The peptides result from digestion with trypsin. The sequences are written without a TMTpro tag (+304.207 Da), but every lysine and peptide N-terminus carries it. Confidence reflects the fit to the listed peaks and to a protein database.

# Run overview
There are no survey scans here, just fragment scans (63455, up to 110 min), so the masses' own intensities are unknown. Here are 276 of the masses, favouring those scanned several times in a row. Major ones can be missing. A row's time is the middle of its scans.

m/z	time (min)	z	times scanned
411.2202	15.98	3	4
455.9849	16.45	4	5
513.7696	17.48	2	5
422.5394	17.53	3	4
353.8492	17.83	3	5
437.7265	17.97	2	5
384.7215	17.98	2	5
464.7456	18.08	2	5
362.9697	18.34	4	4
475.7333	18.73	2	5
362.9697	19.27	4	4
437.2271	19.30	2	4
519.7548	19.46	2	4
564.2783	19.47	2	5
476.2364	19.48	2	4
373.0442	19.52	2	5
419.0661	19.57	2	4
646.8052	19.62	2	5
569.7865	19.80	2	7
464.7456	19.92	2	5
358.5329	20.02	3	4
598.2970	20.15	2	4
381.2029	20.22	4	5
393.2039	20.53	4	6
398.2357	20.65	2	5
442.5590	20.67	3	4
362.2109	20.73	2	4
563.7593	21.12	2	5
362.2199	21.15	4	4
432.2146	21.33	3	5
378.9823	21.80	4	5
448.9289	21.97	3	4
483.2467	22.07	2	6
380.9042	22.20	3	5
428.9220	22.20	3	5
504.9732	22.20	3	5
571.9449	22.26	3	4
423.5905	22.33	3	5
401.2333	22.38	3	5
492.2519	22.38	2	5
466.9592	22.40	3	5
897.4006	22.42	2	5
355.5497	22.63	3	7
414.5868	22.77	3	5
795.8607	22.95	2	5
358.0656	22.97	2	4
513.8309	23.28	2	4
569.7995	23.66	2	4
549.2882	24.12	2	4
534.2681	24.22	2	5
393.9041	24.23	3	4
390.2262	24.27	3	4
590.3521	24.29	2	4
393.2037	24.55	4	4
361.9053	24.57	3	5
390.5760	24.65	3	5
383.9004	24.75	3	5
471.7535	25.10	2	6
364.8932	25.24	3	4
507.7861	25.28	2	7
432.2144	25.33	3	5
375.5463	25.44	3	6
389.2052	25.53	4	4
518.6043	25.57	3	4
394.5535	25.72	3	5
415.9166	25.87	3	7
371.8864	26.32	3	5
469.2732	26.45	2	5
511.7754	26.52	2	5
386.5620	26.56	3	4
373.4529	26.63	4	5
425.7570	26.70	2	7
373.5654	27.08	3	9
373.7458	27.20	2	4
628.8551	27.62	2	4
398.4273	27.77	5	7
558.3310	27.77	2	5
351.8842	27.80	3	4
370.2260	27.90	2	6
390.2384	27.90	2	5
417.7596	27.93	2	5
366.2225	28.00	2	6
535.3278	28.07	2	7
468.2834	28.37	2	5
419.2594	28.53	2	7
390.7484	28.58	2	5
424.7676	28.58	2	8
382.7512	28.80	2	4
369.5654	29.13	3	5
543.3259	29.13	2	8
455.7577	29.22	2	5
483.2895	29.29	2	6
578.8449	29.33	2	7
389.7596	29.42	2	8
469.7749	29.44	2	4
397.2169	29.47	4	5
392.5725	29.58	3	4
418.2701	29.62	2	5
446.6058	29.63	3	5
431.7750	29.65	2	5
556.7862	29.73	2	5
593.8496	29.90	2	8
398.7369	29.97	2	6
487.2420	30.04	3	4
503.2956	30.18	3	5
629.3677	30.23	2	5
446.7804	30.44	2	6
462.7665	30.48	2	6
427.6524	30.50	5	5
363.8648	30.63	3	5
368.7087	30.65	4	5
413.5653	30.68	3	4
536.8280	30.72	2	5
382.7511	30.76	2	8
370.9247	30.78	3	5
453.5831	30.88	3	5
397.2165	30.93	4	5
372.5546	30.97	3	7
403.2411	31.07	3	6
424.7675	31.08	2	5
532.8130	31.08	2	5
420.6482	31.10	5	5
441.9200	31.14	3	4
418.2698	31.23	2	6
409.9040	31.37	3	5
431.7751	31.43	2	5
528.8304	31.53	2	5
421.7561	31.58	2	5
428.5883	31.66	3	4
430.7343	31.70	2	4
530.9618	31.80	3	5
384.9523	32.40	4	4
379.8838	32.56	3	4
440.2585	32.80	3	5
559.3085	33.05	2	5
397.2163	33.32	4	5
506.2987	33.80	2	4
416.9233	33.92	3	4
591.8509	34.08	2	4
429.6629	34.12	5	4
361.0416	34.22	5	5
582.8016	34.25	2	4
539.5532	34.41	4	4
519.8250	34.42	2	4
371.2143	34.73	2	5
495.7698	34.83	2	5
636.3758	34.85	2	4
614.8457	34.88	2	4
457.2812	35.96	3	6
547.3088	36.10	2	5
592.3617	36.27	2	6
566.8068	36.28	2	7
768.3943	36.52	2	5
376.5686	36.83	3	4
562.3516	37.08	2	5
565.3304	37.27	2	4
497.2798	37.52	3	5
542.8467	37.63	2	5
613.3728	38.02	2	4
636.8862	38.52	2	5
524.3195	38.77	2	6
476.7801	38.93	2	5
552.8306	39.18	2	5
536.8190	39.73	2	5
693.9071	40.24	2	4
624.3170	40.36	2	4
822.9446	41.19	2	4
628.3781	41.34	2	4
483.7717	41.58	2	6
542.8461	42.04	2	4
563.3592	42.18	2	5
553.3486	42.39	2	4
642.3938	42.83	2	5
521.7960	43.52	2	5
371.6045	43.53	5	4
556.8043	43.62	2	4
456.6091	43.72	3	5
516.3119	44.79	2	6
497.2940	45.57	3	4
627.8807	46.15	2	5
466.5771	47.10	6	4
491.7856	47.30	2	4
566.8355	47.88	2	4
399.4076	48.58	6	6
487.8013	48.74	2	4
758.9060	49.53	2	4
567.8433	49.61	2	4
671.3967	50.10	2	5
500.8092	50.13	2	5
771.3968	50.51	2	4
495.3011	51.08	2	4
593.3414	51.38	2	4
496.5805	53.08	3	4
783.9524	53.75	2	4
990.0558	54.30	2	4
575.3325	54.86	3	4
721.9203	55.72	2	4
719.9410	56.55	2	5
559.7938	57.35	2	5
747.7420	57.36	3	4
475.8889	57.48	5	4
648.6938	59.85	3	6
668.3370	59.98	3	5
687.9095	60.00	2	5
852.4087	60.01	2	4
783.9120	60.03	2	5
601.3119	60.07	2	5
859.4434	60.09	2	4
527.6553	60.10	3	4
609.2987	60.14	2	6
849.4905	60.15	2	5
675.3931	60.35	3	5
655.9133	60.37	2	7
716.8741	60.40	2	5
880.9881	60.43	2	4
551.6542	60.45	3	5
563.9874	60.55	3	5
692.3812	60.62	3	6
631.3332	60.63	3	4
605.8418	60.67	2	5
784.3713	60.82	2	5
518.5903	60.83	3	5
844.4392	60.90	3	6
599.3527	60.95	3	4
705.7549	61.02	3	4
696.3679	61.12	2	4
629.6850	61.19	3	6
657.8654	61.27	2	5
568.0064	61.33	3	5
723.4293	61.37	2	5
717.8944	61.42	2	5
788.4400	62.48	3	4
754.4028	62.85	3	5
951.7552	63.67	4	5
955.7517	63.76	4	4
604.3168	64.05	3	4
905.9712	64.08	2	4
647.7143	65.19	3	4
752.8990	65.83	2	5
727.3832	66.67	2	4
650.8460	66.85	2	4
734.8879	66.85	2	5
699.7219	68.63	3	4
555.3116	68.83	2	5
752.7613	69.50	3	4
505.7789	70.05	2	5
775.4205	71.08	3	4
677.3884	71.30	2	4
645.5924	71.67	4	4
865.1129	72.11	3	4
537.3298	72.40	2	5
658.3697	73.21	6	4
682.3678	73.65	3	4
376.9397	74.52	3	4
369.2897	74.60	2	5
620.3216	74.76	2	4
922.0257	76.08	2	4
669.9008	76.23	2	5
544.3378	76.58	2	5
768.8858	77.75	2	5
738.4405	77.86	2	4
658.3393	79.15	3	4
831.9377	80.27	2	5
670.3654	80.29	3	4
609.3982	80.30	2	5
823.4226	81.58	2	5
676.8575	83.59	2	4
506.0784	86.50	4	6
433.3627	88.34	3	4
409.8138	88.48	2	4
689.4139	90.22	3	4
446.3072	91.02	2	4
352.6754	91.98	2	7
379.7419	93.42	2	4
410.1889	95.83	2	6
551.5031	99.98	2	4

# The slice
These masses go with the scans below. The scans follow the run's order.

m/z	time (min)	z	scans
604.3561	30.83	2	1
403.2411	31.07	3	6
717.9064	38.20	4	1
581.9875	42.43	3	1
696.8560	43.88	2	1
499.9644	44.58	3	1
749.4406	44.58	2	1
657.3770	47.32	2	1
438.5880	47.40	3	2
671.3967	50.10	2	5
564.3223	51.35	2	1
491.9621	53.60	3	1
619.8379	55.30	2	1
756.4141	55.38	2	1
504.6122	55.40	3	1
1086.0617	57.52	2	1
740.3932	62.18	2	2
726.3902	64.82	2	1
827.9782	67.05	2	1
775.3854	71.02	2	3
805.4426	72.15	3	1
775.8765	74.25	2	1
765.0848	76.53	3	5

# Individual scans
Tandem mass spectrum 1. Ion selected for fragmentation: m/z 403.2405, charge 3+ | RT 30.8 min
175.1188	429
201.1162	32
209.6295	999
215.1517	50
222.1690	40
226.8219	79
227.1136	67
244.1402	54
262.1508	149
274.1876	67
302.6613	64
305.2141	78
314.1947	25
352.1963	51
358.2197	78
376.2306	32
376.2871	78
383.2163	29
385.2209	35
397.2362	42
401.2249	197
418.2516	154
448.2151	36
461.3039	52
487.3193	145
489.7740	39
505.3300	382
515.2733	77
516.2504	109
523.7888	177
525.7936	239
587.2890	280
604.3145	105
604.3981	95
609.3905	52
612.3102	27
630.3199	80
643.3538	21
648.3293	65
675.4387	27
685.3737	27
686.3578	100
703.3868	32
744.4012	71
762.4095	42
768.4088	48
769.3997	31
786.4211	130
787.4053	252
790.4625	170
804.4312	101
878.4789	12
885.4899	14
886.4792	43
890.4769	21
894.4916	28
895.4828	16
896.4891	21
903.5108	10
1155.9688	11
Peaks accounted for:
y_1 175.1188
y_3 418.2516
y_3²⁺ 209.6295
y_5 604.3145
y_5²⁺ 302.6613
y_6 703.3868
y_6²⁺ 352.1963
y_7 804.4312
b_2 505.3300
b_3 604.3981
b_4 675.4387
b_5 790.4625
y_2-NH3 314.1947
y_3-NH3 401.2249
y_3-NH3²⁺ 201.1162
y_4-H2O 515.2733
y_4-NH3 516.2504
y_5-NH3 587.2890
y_6-H2O 685.3737
y_6-NH3 686.3578
y_7-H2O 786.4211
y_7-NH3 787.4053
b_2-H2O 487.3193
a_1 376.2871
precursor-H2O³⁺ 397.2362
internal-SR 244.1402
cleaved tag 305.2141
What it could be:
- VTVADSRR	firm

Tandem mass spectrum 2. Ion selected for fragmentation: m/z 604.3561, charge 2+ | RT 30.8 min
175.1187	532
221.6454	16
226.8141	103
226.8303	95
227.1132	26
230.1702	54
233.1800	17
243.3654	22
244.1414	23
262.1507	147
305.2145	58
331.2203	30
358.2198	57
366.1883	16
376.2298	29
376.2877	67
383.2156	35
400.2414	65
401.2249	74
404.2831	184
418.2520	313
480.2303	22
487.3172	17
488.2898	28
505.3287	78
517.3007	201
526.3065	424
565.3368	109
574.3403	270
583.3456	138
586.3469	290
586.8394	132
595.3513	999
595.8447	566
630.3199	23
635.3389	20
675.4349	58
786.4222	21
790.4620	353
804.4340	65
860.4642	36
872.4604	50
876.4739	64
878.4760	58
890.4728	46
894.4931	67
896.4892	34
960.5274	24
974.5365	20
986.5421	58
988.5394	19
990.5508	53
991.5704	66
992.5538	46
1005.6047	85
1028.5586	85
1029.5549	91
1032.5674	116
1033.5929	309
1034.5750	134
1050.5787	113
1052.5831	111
The same neutral mass as scan 1, at another charge and at about the same time. The peaks in common include scan 1's b_2, b_4, b_5, y_1, y_3 and y_7.
Peaks accounted for:
y_1 175.1187
y_2 331.2203
y_3 418.2520
y_7 804.4340
b_1 404.2831
b_2 505.3287
b_4 675.4349
b_5 790.4620
b_7 1033.5929
b_7²⁺ 517.3007
y_3-H2O 400.2414
y_3-NH3 401.2249
y_7-H2O 786.4222
b_2-H2O 487.3172
a_1 376.2877
a_7 1005.6047
precursor-H2O²⁺ 595.3513
precursor-NH3²⁺ 595.8447
internal-SR 244.1414
cleaved tag 305.2145
What it could be:
- VTVADSRR	good

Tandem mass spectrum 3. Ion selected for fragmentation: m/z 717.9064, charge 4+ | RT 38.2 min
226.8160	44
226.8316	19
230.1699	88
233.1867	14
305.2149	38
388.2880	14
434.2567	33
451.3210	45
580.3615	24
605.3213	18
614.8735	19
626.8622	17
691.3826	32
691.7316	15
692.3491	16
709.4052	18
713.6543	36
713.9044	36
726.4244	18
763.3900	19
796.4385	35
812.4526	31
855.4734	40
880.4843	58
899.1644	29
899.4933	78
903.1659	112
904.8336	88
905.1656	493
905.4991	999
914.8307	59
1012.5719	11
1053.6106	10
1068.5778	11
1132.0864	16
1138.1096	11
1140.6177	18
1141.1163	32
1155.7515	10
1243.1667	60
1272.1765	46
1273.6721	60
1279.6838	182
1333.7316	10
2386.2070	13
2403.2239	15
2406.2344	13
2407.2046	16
Peaks accounted for:
y_1 451.3210
y_2 580.3615
y_3 709.4052
y_4 796.4385
y_5²⁺ 614.8735
y_11²⁺ 1053.6106
y_12³⁺ 726.4244
y_15³⁺ 812.4526
b_1 434.2567
b_3 605.3213
b_4 692.3491
b_5 763.3900
b_7²⁺ 626.8622
b_8²⁺ 691.3826
b_12³⁺ 691.7316
precursor-NH3⁴⁺ 713.6543
cleaved tag 305.2149
precursor-NH3⁴⁺+i 713.9044
What it could be:
- EGNSAGKETSAKSEEK	good

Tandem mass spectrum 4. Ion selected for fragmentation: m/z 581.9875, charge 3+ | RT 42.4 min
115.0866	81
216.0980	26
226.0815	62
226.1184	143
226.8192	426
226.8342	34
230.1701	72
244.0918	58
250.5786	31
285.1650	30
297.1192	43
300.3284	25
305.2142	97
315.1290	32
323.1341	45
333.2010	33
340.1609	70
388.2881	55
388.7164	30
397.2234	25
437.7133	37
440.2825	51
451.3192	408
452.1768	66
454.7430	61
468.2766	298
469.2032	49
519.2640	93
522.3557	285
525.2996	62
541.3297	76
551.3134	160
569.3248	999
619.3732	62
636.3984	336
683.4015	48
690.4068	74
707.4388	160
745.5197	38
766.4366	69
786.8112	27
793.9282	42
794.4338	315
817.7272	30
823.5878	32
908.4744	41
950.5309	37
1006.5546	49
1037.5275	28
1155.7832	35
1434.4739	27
Peaks accounted for:
y_1 451.3192
y_2 522.3557
y_3 636.3984
y_4 707.4388
b_1 468.2766
b_2 569.3248
b_4 794.4338
b_5 908.4744
b_6 1037.5275
y_3-NH3 619.3732
y_4-NH3 690.4068
b_2-H2O 551.3134
a_1 440.2825
a_2 541.3297
a_4 766.4366
internal-NE-CO 216.0980
internal-NE-H2O 226.0815
internal-PQ 226.1184
internal-NE 244.0918
internal-NEA-H2O 297.1192
internal-NEA 315.1290
internal-PQN 340.1609
internal-PQNE 469.2032
cleaved tag 305.2142
What it could be:
- YTPQNEANAK	firm

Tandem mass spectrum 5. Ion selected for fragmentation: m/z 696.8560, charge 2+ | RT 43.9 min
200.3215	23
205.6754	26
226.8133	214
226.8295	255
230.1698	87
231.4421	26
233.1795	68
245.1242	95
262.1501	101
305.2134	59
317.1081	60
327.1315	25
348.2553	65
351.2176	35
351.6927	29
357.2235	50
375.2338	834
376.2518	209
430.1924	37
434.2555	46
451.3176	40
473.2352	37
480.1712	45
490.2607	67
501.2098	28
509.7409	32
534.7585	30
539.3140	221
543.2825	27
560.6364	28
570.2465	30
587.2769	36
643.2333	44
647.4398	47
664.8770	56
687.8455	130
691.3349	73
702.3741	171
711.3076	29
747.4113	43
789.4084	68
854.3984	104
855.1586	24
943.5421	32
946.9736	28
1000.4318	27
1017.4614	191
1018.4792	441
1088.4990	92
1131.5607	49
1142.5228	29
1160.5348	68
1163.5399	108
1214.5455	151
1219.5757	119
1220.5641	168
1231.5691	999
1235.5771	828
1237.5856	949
Peaks accounted for:
y_2 262.1501
y_3 375.2338
y_4 490.2607
y_6 691.3349
y_7 854.3984
y_8 1017.4614
b_1 376.2518
b_2 539.3140
b_3 702.3741
b_4 789.4084
b_6 1018.4792
b_7 1131.5607
y_2-NH3 245.1242
y_3-H2O 357.2235
y_4-NH3 473.2352
y_5-NH3 587.2769
y_8-NH3 1000.4318
a_1 348.2553
precursor-H2O²⁺ 687.8455
internal-SND 317.1081
internal-SNDI 430.1924
internal-YSND 480.1712
cleaved tag 305.2134
What it could be:
- AYYSNDISR	firm

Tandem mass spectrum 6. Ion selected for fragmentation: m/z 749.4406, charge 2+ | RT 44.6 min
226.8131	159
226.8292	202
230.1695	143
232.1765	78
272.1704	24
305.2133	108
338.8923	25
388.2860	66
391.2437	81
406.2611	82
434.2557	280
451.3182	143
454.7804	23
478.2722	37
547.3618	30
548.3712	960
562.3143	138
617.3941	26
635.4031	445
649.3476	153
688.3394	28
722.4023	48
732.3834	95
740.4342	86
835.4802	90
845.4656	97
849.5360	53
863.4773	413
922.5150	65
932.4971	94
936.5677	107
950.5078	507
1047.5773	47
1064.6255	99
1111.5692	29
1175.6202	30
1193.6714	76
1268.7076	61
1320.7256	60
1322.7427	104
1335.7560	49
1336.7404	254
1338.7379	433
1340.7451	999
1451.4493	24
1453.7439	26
Peaks accounted for:
y_1 451.3182
y_2 548.3712
y_3 635.4031
y_5 849.5360
y_6 936.5677
y_7 1064.6255
b_1 434.2557
b_2 562.3143
b_3 649.3476
b_5 863.4773
b_6 950.5078
y_3-H2O 617.3941
b_4-H2O 732.3834
b_5-H2O 845.4656
b_6-H2O 932.4971
a_1 406.2611
a_5 835.4802
a_6 922.5150
precursor-H2O²⁺ 740.4342
cleaved tag 305.2133
What it could be:
- EQSTLSPK	firm

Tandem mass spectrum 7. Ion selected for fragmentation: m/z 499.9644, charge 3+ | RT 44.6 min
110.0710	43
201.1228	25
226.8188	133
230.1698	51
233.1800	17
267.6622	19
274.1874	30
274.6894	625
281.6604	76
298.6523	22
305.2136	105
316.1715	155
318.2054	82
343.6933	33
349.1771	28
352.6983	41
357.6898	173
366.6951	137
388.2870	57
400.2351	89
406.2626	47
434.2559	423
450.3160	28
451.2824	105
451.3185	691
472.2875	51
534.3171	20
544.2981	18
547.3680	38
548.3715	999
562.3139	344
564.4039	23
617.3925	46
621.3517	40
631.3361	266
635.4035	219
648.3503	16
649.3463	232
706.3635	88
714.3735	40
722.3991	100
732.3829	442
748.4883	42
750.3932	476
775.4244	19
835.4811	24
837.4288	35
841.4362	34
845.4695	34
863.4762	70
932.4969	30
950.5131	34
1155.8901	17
The same neutral mass as scan 6, at another charge and at about the same time. The peaks in common include scan 6's b_1, b_2, b_3, b_5, b_6, y_1, y_2 and y_3.
Peaks accounted for:
y_1 451.3185
y_2 548.3715
y_2²⁺ 274.6894
y_3 635.4035
y_3²⁺ 318.2054
y_4 748.4883
b_1 434.2559
b_2 562.3139
b_3 649.3463
b_4 750.3932
b_5 863.4762
b_6 950.5131
y_3-H2O 617.3925
b_2-H2O 544.2981
b_3-H2O 631.3361
b_4-H2O 732.3829
b_5-H2O 845.4695
b_6-H2O 932.4969
a_1 406.2626
a_2 534.3171
a_3 621.3517
a_4 722.3991
a_5 835.4811
internal-LS 201.1228
cleaved tag 305.2136
What it could be:
- EQSTLSPK	firm

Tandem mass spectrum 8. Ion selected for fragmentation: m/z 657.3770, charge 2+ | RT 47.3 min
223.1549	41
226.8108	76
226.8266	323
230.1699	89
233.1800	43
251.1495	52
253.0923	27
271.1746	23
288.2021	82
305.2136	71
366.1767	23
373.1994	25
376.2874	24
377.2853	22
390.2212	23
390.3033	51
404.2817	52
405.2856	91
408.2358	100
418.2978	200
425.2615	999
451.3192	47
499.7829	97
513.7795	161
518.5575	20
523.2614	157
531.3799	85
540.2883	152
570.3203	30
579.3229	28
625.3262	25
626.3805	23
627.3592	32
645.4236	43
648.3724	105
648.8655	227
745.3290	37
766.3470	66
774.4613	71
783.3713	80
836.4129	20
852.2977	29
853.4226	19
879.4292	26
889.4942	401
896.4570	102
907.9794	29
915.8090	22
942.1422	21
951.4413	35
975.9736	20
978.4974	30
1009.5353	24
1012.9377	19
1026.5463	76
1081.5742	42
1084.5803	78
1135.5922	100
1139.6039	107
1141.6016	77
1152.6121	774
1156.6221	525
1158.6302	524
Peaks accounted for:
y_2 288.2021
y_3 425.2615
y_4 540.2883
y_6 783.3713
y_7 896.4570
b_1 418.2978
b_2 531.3799
b_3 645.4236
b_4 774.4613
b_5 889.4942
b_6 1026.5463
b_6²⁺ 513.7795
b_7²⁺ 570.3203
y_2-NH3 271.1746
y_3-NH3 408.2358
y_4-NH3 523.2614
y_6-NH3 766.3470
y_7-NH3 879.4292
a_1 390.3033
precursor-H2O²⁺ 648.3724
precursor-NH3²⁺ 648.8655
internal-HI-CO 223.1549
internal-HI 251.1495
internal-DH 253.0923
internal-DHI 366.1767
cleaved tag 305.2136
What it could be:
- LINEDHIR	firm

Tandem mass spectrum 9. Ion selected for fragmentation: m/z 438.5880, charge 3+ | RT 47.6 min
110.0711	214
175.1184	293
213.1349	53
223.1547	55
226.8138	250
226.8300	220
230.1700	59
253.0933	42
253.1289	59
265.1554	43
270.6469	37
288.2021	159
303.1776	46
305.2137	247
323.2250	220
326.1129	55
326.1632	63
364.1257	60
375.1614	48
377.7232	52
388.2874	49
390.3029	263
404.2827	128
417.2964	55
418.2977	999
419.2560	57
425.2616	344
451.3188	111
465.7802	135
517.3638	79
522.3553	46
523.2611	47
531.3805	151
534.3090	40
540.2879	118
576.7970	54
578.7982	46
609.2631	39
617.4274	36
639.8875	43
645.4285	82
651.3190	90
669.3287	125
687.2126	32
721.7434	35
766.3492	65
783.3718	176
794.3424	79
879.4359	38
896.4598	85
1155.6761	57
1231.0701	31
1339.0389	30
Same neutral mass as scan 8, at another charge and at about the same time. Recurring here: that scan's b_1, b_2, b_3, y_2, y_3, y_4, y_6 and y_7.
Peaks accounted for:
y_1 175.1184
y_2 288.2021
y_3 425.2616
y_3²⁺ 213.1349
y_4 540.2879
y_4²⁺ 270.6469
y_5 669.3287
y_6 783.3718
y_7 896.4598
b_1 418.2977
b_2 531.3805
b_3 645.4285
y_4-NH3 523.2611
y_5-H2O 651.3190
y_5-H2O²⁺ 326.1632
y_6-NH3 766.3492
y_7-NH3 879.4359
a_1 390.3029
a_3 617.4274
internal-DH 253.0933
imm(H) 110.0711
cleaved tag 305.2137
What it could be:
- LINEDHIR	firm

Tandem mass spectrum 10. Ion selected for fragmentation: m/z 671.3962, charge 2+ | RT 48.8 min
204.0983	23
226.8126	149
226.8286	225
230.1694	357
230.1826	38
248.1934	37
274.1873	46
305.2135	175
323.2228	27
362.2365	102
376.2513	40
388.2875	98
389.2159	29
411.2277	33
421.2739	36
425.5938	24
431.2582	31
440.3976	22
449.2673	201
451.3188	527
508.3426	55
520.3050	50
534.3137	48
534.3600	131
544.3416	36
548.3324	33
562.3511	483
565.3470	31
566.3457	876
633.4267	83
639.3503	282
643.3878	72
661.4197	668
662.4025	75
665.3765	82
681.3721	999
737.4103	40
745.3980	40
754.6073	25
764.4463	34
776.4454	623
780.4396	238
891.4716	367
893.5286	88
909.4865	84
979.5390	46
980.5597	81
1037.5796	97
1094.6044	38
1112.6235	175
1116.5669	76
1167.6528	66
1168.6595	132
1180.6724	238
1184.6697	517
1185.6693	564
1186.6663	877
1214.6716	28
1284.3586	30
Peaks accounted for:
y_1 451.3188
y_2 566.3457
y_3 681.3721
y_4 780.4396
y_5 893.5286
y_6 980.5597
b_1 362.2365
b_2 449.2673
b_3 562.3511
b_4 661.4197
b_5 776.4454
b_6 891.4716
y_2-H2O 548.3324
b_2-H2O 431.2582
b_3-H2O 544.3416
a_2 421.2739
a_3 534.3600
a_4 633.4267
cleaved tag 305.2135
What it could be:
- GSLVN(deam)DK	firm

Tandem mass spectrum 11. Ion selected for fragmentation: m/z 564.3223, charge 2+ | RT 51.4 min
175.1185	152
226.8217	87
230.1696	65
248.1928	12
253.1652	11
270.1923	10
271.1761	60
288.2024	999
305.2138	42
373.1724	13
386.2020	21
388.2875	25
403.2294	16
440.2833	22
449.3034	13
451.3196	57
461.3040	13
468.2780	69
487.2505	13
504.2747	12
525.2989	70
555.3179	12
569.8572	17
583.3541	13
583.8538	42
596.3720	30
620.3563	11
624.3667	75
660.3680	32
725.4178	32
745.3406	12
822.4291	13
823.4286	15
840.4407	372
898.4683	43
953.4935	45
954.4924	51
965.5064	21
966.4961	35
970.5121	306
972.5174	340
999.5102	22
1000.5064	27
Peaks accounted for:
y_1 175.1185
y_2 288.2024
y_3 403.2294
y_4 504.2747
y_6 660.3680
b_1 468.2780
b_2 525.2989
b_3 624.3667
b_4 725.4178
b_5 840.4407
y_2-H2O 270.1923
y_2-NH3 271.1761
y_3-NH3 386.2020
y_4-NH3 487.2505
b_5-H2O 822.4291
a_1 440.2833
a_3 596.3720
precursor-H2O²⁺ 555.3179
internal-GVTD 373.1724
cleaved tag 305.2138
What it could be:
- YGVTDLR	firm

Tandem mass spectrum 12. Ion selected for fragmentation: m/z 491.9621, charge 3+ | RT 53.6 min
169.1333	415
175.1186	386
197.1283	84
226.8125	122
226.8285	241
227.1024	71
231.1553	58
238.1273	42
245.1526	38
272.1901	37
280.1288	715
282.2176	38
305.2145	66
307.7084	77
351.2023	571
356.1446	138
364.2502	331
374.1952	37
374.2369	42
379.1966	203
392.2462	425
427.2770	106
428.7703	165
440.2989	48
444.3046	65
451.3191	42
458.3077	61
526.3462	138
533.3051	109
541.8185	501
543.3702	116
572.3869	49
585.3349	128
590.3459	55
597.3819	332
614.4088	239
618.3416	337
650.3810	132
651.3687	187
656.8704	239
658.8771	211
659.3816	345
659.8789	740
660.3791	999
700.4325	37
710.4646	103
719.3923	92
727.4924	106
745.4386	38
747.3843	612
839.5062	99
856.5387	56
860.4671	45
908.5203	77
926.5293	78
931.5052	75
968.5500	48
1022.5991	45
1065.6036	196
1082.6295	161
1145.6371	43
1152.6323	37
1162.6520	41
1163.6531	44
Peaks accounted for:
y_1 175.1186
y_3 444.3046
y_4 543.3702
y_4²⁺ 272.1901
y_5 614.4088
y_5²⁺ 307.7084
y_6 727.4924
y_6²⁺ 364.2502
y_7 856.5387
y_7²⁺ 428.7703
y_9 1082.6295
y_9²⁺ 541.8185
b_1 392.2462
b_3 618.3416
b_4 747.3843
b_5 860.4671
b_6 931.5052
b_9²⁺ 650.3810
y_3-NH3 427.2770
y_4-NH3 526.3462
y_5-NH3 597.3819
y_6-NH3 710.4646
y_7-NH3 839.5062
y_8-NH3 968.5500
y_9-NH3 1065.6036
y_9-NH3²⁺ 533.3051
a_3 590.3459
a_4 719.3923
internal-PE 227.1024
internal-PEE 356.1446
internal-AVLR 440.2989
cleaved tag 305.2145
What it could be:
- SPEEIAVLRR	firm

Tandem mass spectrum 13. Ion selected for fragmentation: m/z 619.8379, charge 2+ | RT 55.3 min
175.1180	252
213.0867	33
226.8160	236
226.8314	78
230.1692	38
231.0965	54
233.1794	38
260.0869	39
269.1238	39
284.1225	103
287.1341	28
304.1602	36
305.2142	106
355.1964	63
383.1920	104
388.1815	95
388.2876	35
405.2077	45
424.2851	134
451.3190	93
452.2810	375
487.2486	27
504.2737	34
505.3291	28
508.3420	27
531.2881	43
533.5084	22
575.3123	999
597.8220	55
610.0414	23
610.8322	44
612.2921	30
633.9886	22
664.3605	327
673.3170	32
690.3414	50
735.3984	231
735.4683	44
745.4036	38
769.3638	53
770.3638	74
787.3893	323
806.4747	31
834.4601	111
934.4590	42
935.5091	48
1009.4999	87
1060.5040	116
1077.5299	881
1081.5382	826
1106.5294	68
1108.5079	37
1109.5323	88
Peaks accounted for:
y_1 175.1180
y_2 304.1602
y_3 405.2077
y_4 504.2737
y_5 575.3123
y_6 690.3414
y_7 787.3893
b_1 452.2810
b_3 664.3605
b_4 735.3984
b_5 834.4601
b_6 935.5091
y_2-NH3 287.1341
y_3-NH3 388.1815
y_4-NH3 487.2486
y_6-NH3 673.3170
y_7-NH3 770.3638
a_1 424.2851
a_5 806.4747
precursor-H2O²⁺ 610.8322
internal-PD 213.0867
internal-TE 231.0965
internal-PDA 284.1225
internal-PDAV 383.1920
cleaved tag 305.2142
What it could be:
- FPDAVTER	firm

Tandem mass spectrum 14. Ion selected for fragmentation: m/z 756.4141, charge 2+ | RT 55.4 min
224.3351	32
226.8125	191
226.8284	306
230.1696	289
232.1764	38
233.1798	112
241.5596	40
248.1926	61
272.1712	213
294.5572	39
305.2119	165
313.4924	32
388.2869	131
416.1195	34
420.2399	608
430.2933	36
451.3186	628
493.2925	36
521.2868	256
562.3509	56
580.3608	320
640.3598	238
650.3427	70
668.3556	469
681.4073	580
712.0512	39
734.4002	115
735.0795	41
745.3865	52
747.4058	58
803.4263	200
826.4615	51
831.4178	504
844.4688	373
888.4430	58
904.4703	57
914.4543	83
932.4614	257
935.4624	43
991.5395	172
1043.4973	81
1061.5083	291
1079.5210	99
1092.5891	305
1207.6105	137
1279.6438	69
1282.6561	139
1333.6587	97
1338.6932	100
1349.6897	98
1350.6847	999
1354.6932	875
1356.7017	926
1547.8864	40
Peaks accounted for:
y_1 451.3186
y_2 580.3608
y_3 681.4073
y_4 844.4688
y_5 991.5395
y_6 1092.5891
b_1 420.2399
b_2 521.2868
b_3 668.3556
b_4 831.4178
b_5 932.4614
b_6 1061.5083
y_2-H2O 562.3509
y_4-H2O 826.4615
b_3-H2O 650.3427
b_5-H2O 914.4543
b_6-H2O 1043.4973
a_2 493.2925
a_3 640.3598
a_4 803.4263
a_5 904.4703
precursor-H2O²⁺ 747.4058
cleaved tag 305.2119
What it could be:
- DTFYTEK	firm

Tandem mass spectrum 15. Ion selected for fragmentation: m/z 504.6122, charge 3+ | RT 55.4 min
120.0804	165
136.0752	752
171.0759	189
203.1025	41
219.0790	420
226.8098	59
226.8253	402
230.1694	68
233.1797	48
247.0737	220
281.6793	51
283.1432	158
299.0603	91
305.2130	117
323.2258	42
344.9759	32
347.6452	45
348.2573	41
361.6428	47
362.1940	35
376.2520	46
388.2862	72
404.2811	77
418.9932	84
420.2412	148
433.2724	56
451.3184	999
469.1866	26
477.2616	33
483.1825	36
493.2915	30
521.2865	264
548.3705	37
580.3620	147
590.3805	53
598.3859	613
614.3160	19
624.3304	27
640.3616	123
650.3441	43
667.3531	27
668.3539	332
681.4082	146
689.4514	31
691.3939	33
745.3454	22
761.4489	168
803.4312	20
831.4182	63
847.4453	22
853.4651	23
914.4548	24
The same neutral mass as scan 14, at another charge and at about the same time. The peaks in common include that scan's b_1, b_2, b_3, b_4, y_1, y_2 and y_3.
Peaks accounted for:
y_1 451.3184
y_2 580.3620
y_3 681.4082
b_1 420.2412
b_2 521.2865
b_3 668.3539
b_4 831.4182
y_2-H2O²⁺ 281.6793
b_3-H2O 650.3441
b_5-H2O 914.4548
a_2 493.2915
a_3 640.3616
imm(F) 120.0804
imm(Y) 136.0752
cleaved tag 305.2130
What it could be:
- DTFYTEK	firm

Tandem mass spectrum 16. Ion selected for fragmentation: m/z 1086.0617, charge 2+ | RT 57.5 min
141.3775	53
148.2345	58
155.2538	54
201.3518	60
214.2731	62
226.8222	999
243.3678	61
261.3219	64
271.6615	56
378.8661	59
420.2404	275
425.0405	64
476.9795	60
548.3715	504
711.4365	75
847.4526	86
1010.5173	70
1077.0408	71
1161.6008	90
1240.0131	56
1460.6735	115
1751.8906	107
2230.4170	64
Peaks accounted for:
y_2 548.3715
y_3 711.4365
y_7 1161.6008
y_12 1751.8906
b_1 420.2404
b_5 847.4526
b_6 1010.5173
b_10 1460.6735
precursor-H2O²⁺ 1077.0408
What it could be:
- DPTTQYYTGEYPK	good

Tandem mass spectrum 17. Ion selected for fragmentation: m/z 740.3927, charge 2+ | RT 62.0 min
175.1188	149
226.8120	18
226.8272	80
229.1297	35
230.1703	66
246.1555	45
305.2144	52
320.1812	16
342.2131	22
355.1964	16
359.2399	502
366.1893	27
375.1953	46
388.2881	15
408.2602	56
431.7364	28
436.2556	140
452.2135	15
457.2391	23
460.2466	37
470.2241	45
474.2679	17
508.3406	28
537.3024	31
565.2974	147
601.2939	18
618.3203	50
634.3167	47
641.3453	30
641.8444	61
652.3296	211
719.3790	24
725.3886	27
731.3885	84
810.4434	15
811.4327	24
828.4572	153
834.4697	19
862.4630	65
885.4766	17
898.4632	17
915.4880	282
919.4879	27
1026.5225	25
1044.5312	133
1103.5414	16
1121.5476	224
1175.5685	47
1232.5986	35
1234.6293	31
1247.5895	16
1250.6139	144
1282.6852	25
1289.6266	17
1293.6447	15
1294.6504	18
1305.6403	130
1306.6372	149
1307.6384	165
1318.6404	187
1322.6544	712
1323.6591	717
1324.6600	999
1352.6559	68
Peaks accounted for:
y_1 175.1188
y_2 246.1555
y_3 359.2399
y_4 474.2679
y_6 618.3203
y_8 828.4572
y_9 915.4880
y_10 1044.5312
b_1 436.2556
b_2 565.2974
b_3 652.3296
b_5 862.4630
b_6 919.4879
b_8 1121.5476
b_9 1234.6293
y_2-NH3 229.1297
y_3-NH3 342.2131
y_4-NH3 457.2391
y_6-NH3 601.2939
y_8-H2O 810.4434
y_8-NH3 811.4327
y_9-NH3 898.4632
y_10-H2O 1026.5225
b_3-H2O 634.3167
b_8-H2O 1103.5414
a_1 408.2602
a_2 537.3024
a_5 834.4697
precursor-H2O²⁺ 731.3885
internal-SPLG 355.1964
internal-PLGSD 470.2241
cleaved tag 305.2144
What it could be:
- MESPLGSDLAR	firm

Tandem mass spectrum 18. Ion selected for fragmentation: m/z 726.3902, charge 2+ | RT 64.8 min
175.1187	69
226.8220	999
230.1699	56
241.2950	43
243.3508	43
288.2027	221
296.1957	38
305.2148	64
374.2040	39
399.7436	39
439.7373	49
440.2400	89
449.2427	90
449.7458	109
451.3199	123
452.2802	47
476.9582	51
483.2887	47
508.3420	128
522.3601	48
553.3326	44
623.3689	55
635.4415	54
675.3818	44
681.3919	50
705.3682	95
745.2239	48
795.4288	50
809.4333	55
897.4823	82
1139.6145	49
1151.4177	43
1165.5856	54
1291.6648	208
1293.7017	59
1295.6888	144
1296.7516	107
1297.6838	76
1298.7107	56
Peaks accounted for: no ion series assigned
What it could be: unassigned

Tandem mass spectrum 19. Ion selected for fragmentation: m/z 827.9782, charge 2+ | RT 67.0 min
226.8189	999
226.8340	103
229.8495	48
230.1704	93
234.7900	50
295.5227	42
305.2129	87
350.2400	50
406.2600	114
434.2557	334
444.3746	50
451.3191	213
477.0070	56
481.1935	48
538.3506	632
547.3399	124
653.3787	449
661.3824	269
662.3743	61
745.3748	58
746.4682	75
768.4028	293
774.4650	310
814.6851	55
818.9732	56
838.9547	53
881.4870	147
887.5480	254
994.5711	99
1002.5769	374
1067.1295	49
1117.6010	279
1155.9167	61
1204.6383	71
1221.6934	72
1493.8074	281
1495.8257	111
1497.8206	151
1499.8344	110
Peaks accounted for:
y_1 451.3191
y_2 538.3506
y_3 653.3787
y_4 768.4028
y_5 881.4870
y_6 994.5711
y_8 1221.6934
b_1 434.2557
b_2 547.3399
b_3 661.3824
b_4 774.4650
b_5 887.5480
b_6 1002.5769
b_7 1117.6010
b_8 1204.6383
a_1 406.2600
a_4 746.4682
precursor-H2O²⁺ 818.9732
cleaved tag 305.2129
What it could be:
- ELNLIDN(deam)SK	firm

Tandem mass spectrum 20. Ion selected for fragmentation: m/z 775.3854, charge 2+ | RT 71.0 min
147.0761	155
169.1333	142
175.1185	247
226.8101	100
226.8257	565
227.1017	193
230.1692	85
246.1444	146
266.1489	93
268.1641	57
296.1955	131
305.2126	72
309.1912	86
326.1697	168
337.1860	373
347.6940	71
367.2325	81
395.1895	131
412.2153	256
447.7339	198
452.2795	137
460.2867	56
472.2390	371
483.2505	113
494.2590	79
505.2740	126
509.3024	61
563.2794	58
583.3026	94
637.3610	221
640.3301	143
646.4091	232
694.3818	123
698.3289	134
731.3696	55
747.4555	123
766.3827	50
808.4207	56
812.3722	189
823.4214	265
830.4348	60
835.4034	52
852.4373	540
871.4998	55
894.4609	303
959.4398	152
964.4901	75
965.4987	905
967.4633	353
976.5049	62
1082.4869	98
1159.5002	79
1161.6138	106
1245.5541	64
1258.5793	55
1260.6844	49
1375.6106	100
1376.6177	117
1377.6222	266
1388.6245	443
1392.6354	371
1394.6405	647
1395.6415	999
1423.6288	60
Peaks accounted for:
y_1 175.1185
y_4 460.2867
y_7 852.4373
y_8 967.4633
y_9 1082.4869
b_2 583.3026
b_3 698.3289
b_4 812.3722
b_5 959.4398
y_7-NH3 835.4034
b_7-H2O 1159.5002
b_8-H2O 1258.5793
precursor-H2O²⁺ 766.3827
cleaved tag 305.2126
What it could be:
- YDDNFMSVVR	firm

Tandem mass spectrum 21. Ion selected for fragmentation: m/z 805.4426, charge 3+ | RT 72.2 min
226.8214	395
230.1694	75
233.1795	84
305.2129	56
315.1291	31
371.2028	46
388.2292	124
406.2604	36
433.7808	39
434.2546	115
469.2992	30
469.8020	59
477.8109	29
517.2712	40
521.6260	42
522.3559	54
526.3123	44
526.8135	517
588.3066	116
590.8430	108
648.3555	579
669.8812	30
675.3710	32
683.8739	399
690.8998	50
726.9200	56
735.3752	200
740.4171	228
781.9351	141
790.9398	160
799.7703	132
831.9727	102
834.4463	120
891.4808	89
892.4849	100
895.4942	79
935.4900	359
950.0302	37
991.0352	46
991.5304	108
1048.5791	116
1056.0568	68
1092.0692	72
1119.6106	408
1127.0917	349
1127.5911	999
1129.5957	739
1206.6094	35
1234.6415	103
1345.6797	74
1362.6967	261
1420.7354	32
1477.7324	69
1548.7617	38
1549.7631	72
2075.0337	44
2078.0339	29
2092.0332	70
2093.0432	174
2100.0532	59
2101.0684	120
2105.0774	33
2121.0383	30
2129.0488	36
Peaks accounted for:
y_3 388.2292
y_4 517.2712
y_5 588.3066
y_6 735.3752
y_7 834.4463
y_8 935.4900
y_9 1048.5791
y_10 1119.6106
y_11 1234.6415
y_12 1362.6967
y_13 1477.7324
y_14 1548.7617
y_15²⁺ 991.0352
b_1 434.2546
b_2²⁺ 433.7808
b_3²⁺ 469.2992
b_4²⁺ 526.8135
b_5²⁺ 590.8430
b_6²⁺ 648.3555
b_7²⁺ 683.8739
b_8²⁺ 740.4171
b_9²⁺ 790.9398
y_3-NH3 371.2028
y_12-NH3 1345.6797
b_9-H2O²⁺ 781.9351
a_1 406.2604
precursor-NH3³⁺ 799.7703
internal-ADQ 315.1291
cleaved tag 305.2129
What it could be:
- EKADQDAITVFAENVR	firm

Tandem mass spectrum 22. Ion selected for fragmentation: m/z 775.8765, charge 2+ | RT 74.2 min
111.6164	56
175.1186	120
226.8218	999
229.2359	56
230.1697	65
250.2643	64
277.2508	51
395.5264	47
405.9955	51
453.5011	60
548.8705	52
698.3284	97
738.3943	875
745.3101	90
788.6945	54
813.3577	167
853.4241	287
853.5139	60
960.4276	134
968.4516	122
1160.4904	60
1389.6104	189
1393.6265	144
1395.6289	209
Against scan 20, the neutral mass is about 0.98 Da heavier. Recurring here: scan 20's b_3 and y_1. Moved by the same mass: scan 20's b_4 to 813.3577, b_5 to 960.4276, y_7 to 853.4241, y_8 to 968.4516.
Peaks accounted for:
y_1 175.1186
y_6 738.3943
y_7 853.4241
y_8 968.4516
b_3 698.3284
b_4 813.3577
b_5 960.4276
b_7-H2O 1160.4904
What it could be:
- YDDN(deam)FMSVVR	firm

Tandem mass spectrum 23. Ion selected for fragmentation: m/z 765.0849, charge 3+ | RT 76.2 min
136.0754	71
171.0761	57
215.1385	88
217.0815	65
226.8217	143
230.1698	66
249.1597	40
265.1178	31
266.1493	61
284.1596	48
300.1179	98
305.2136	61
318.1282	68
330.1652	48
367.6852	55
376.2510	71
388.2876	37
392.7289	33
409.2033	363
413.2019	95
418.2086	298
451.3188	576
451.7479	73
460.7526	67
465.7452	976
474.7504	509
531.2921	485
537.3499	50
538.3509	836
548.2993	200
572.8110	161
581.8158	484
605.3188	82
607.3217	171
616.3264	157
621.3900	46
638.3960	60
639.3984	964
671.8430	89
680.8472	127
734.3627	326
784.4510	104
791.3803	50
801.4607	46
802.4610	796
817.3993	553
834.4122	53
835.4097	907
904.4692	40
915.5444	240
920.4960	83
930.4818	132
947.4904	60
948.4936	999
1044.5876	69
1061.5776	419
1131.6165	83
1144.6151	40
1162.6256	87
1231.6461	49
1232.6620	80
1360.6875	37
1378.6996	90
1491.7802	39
Peaks accounted for:
y_1 451.3188
y_2 538.3509
y_3 639.3984
y_4 802.4610
y_5 915.5444
y_6 1044.5876
y_7 1131.6165
y_8 1232.6620
b_1 376.2510
b_3 548.2993
b_4 605.3188
b_5 734.3627
b_6 835.4097
b_7 948.4936
b_8 1061.5776
b_9 1162.6256
b_11 1378.6996
b_12 1491.7802
y_3-H2O 621.3900
y_4-H2O 784.4510
y_4-H2O²⁺ 392.7289
b_6-H2O 817.3993
b_7-H2O 930.4818
b_9-H2O 1144.6151
b_10-H2O 1231.6461
b_11-H2O 1360.6875
a_7 920.4960
internal-TI 215.1385
internal-SE 217.0815
internal-YT 265.1178
internal-TSE-H2O 300.1179
internal-TSE 318.1282
internal-SEL 330.1652
imm(Y) 136.0754
cleaved tag 305.2136
What it could be:
- AGN(deam)GETILTSELYTSK	firm

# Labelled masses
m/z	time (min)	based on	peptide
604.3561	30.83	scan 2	VTVADSRR
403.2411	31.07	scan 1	VTVADSRR
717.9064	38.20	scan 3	EGNSAGKETSAKSEEK
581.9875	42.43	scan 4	YTPQNEANAK
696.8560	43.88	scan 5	AYYSNDISR
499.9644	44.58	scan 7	EQSTLSPK
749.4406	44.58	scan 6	EQSTLSPK
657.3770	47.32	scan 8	LINEDHIR
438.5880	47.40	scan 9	LINEDHIR
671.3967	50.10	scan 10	GSLVN(deam)DK
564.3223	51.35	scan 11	YGVTDLR
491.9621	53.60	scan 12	SPEEIAVLRR
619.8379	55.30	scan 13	FPDAVTER
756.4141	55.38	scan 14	DTFYTEK
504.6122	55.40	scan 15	DTFYTEK
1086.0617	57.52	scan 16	DPTTQYYTGEYPK
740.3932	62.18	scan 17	MESPLGSDLAR
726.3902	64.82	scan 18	unknown
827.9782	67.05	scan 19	ELNLIDN(deam)SK
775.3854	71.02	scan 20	YDDNFMSVVR
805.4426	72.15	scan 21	EKADQDAITVFAENVR
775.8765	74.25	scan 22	YDDN(deam)FMSVVR
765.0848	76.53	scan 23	AGN(deam)GETILTSELYTSK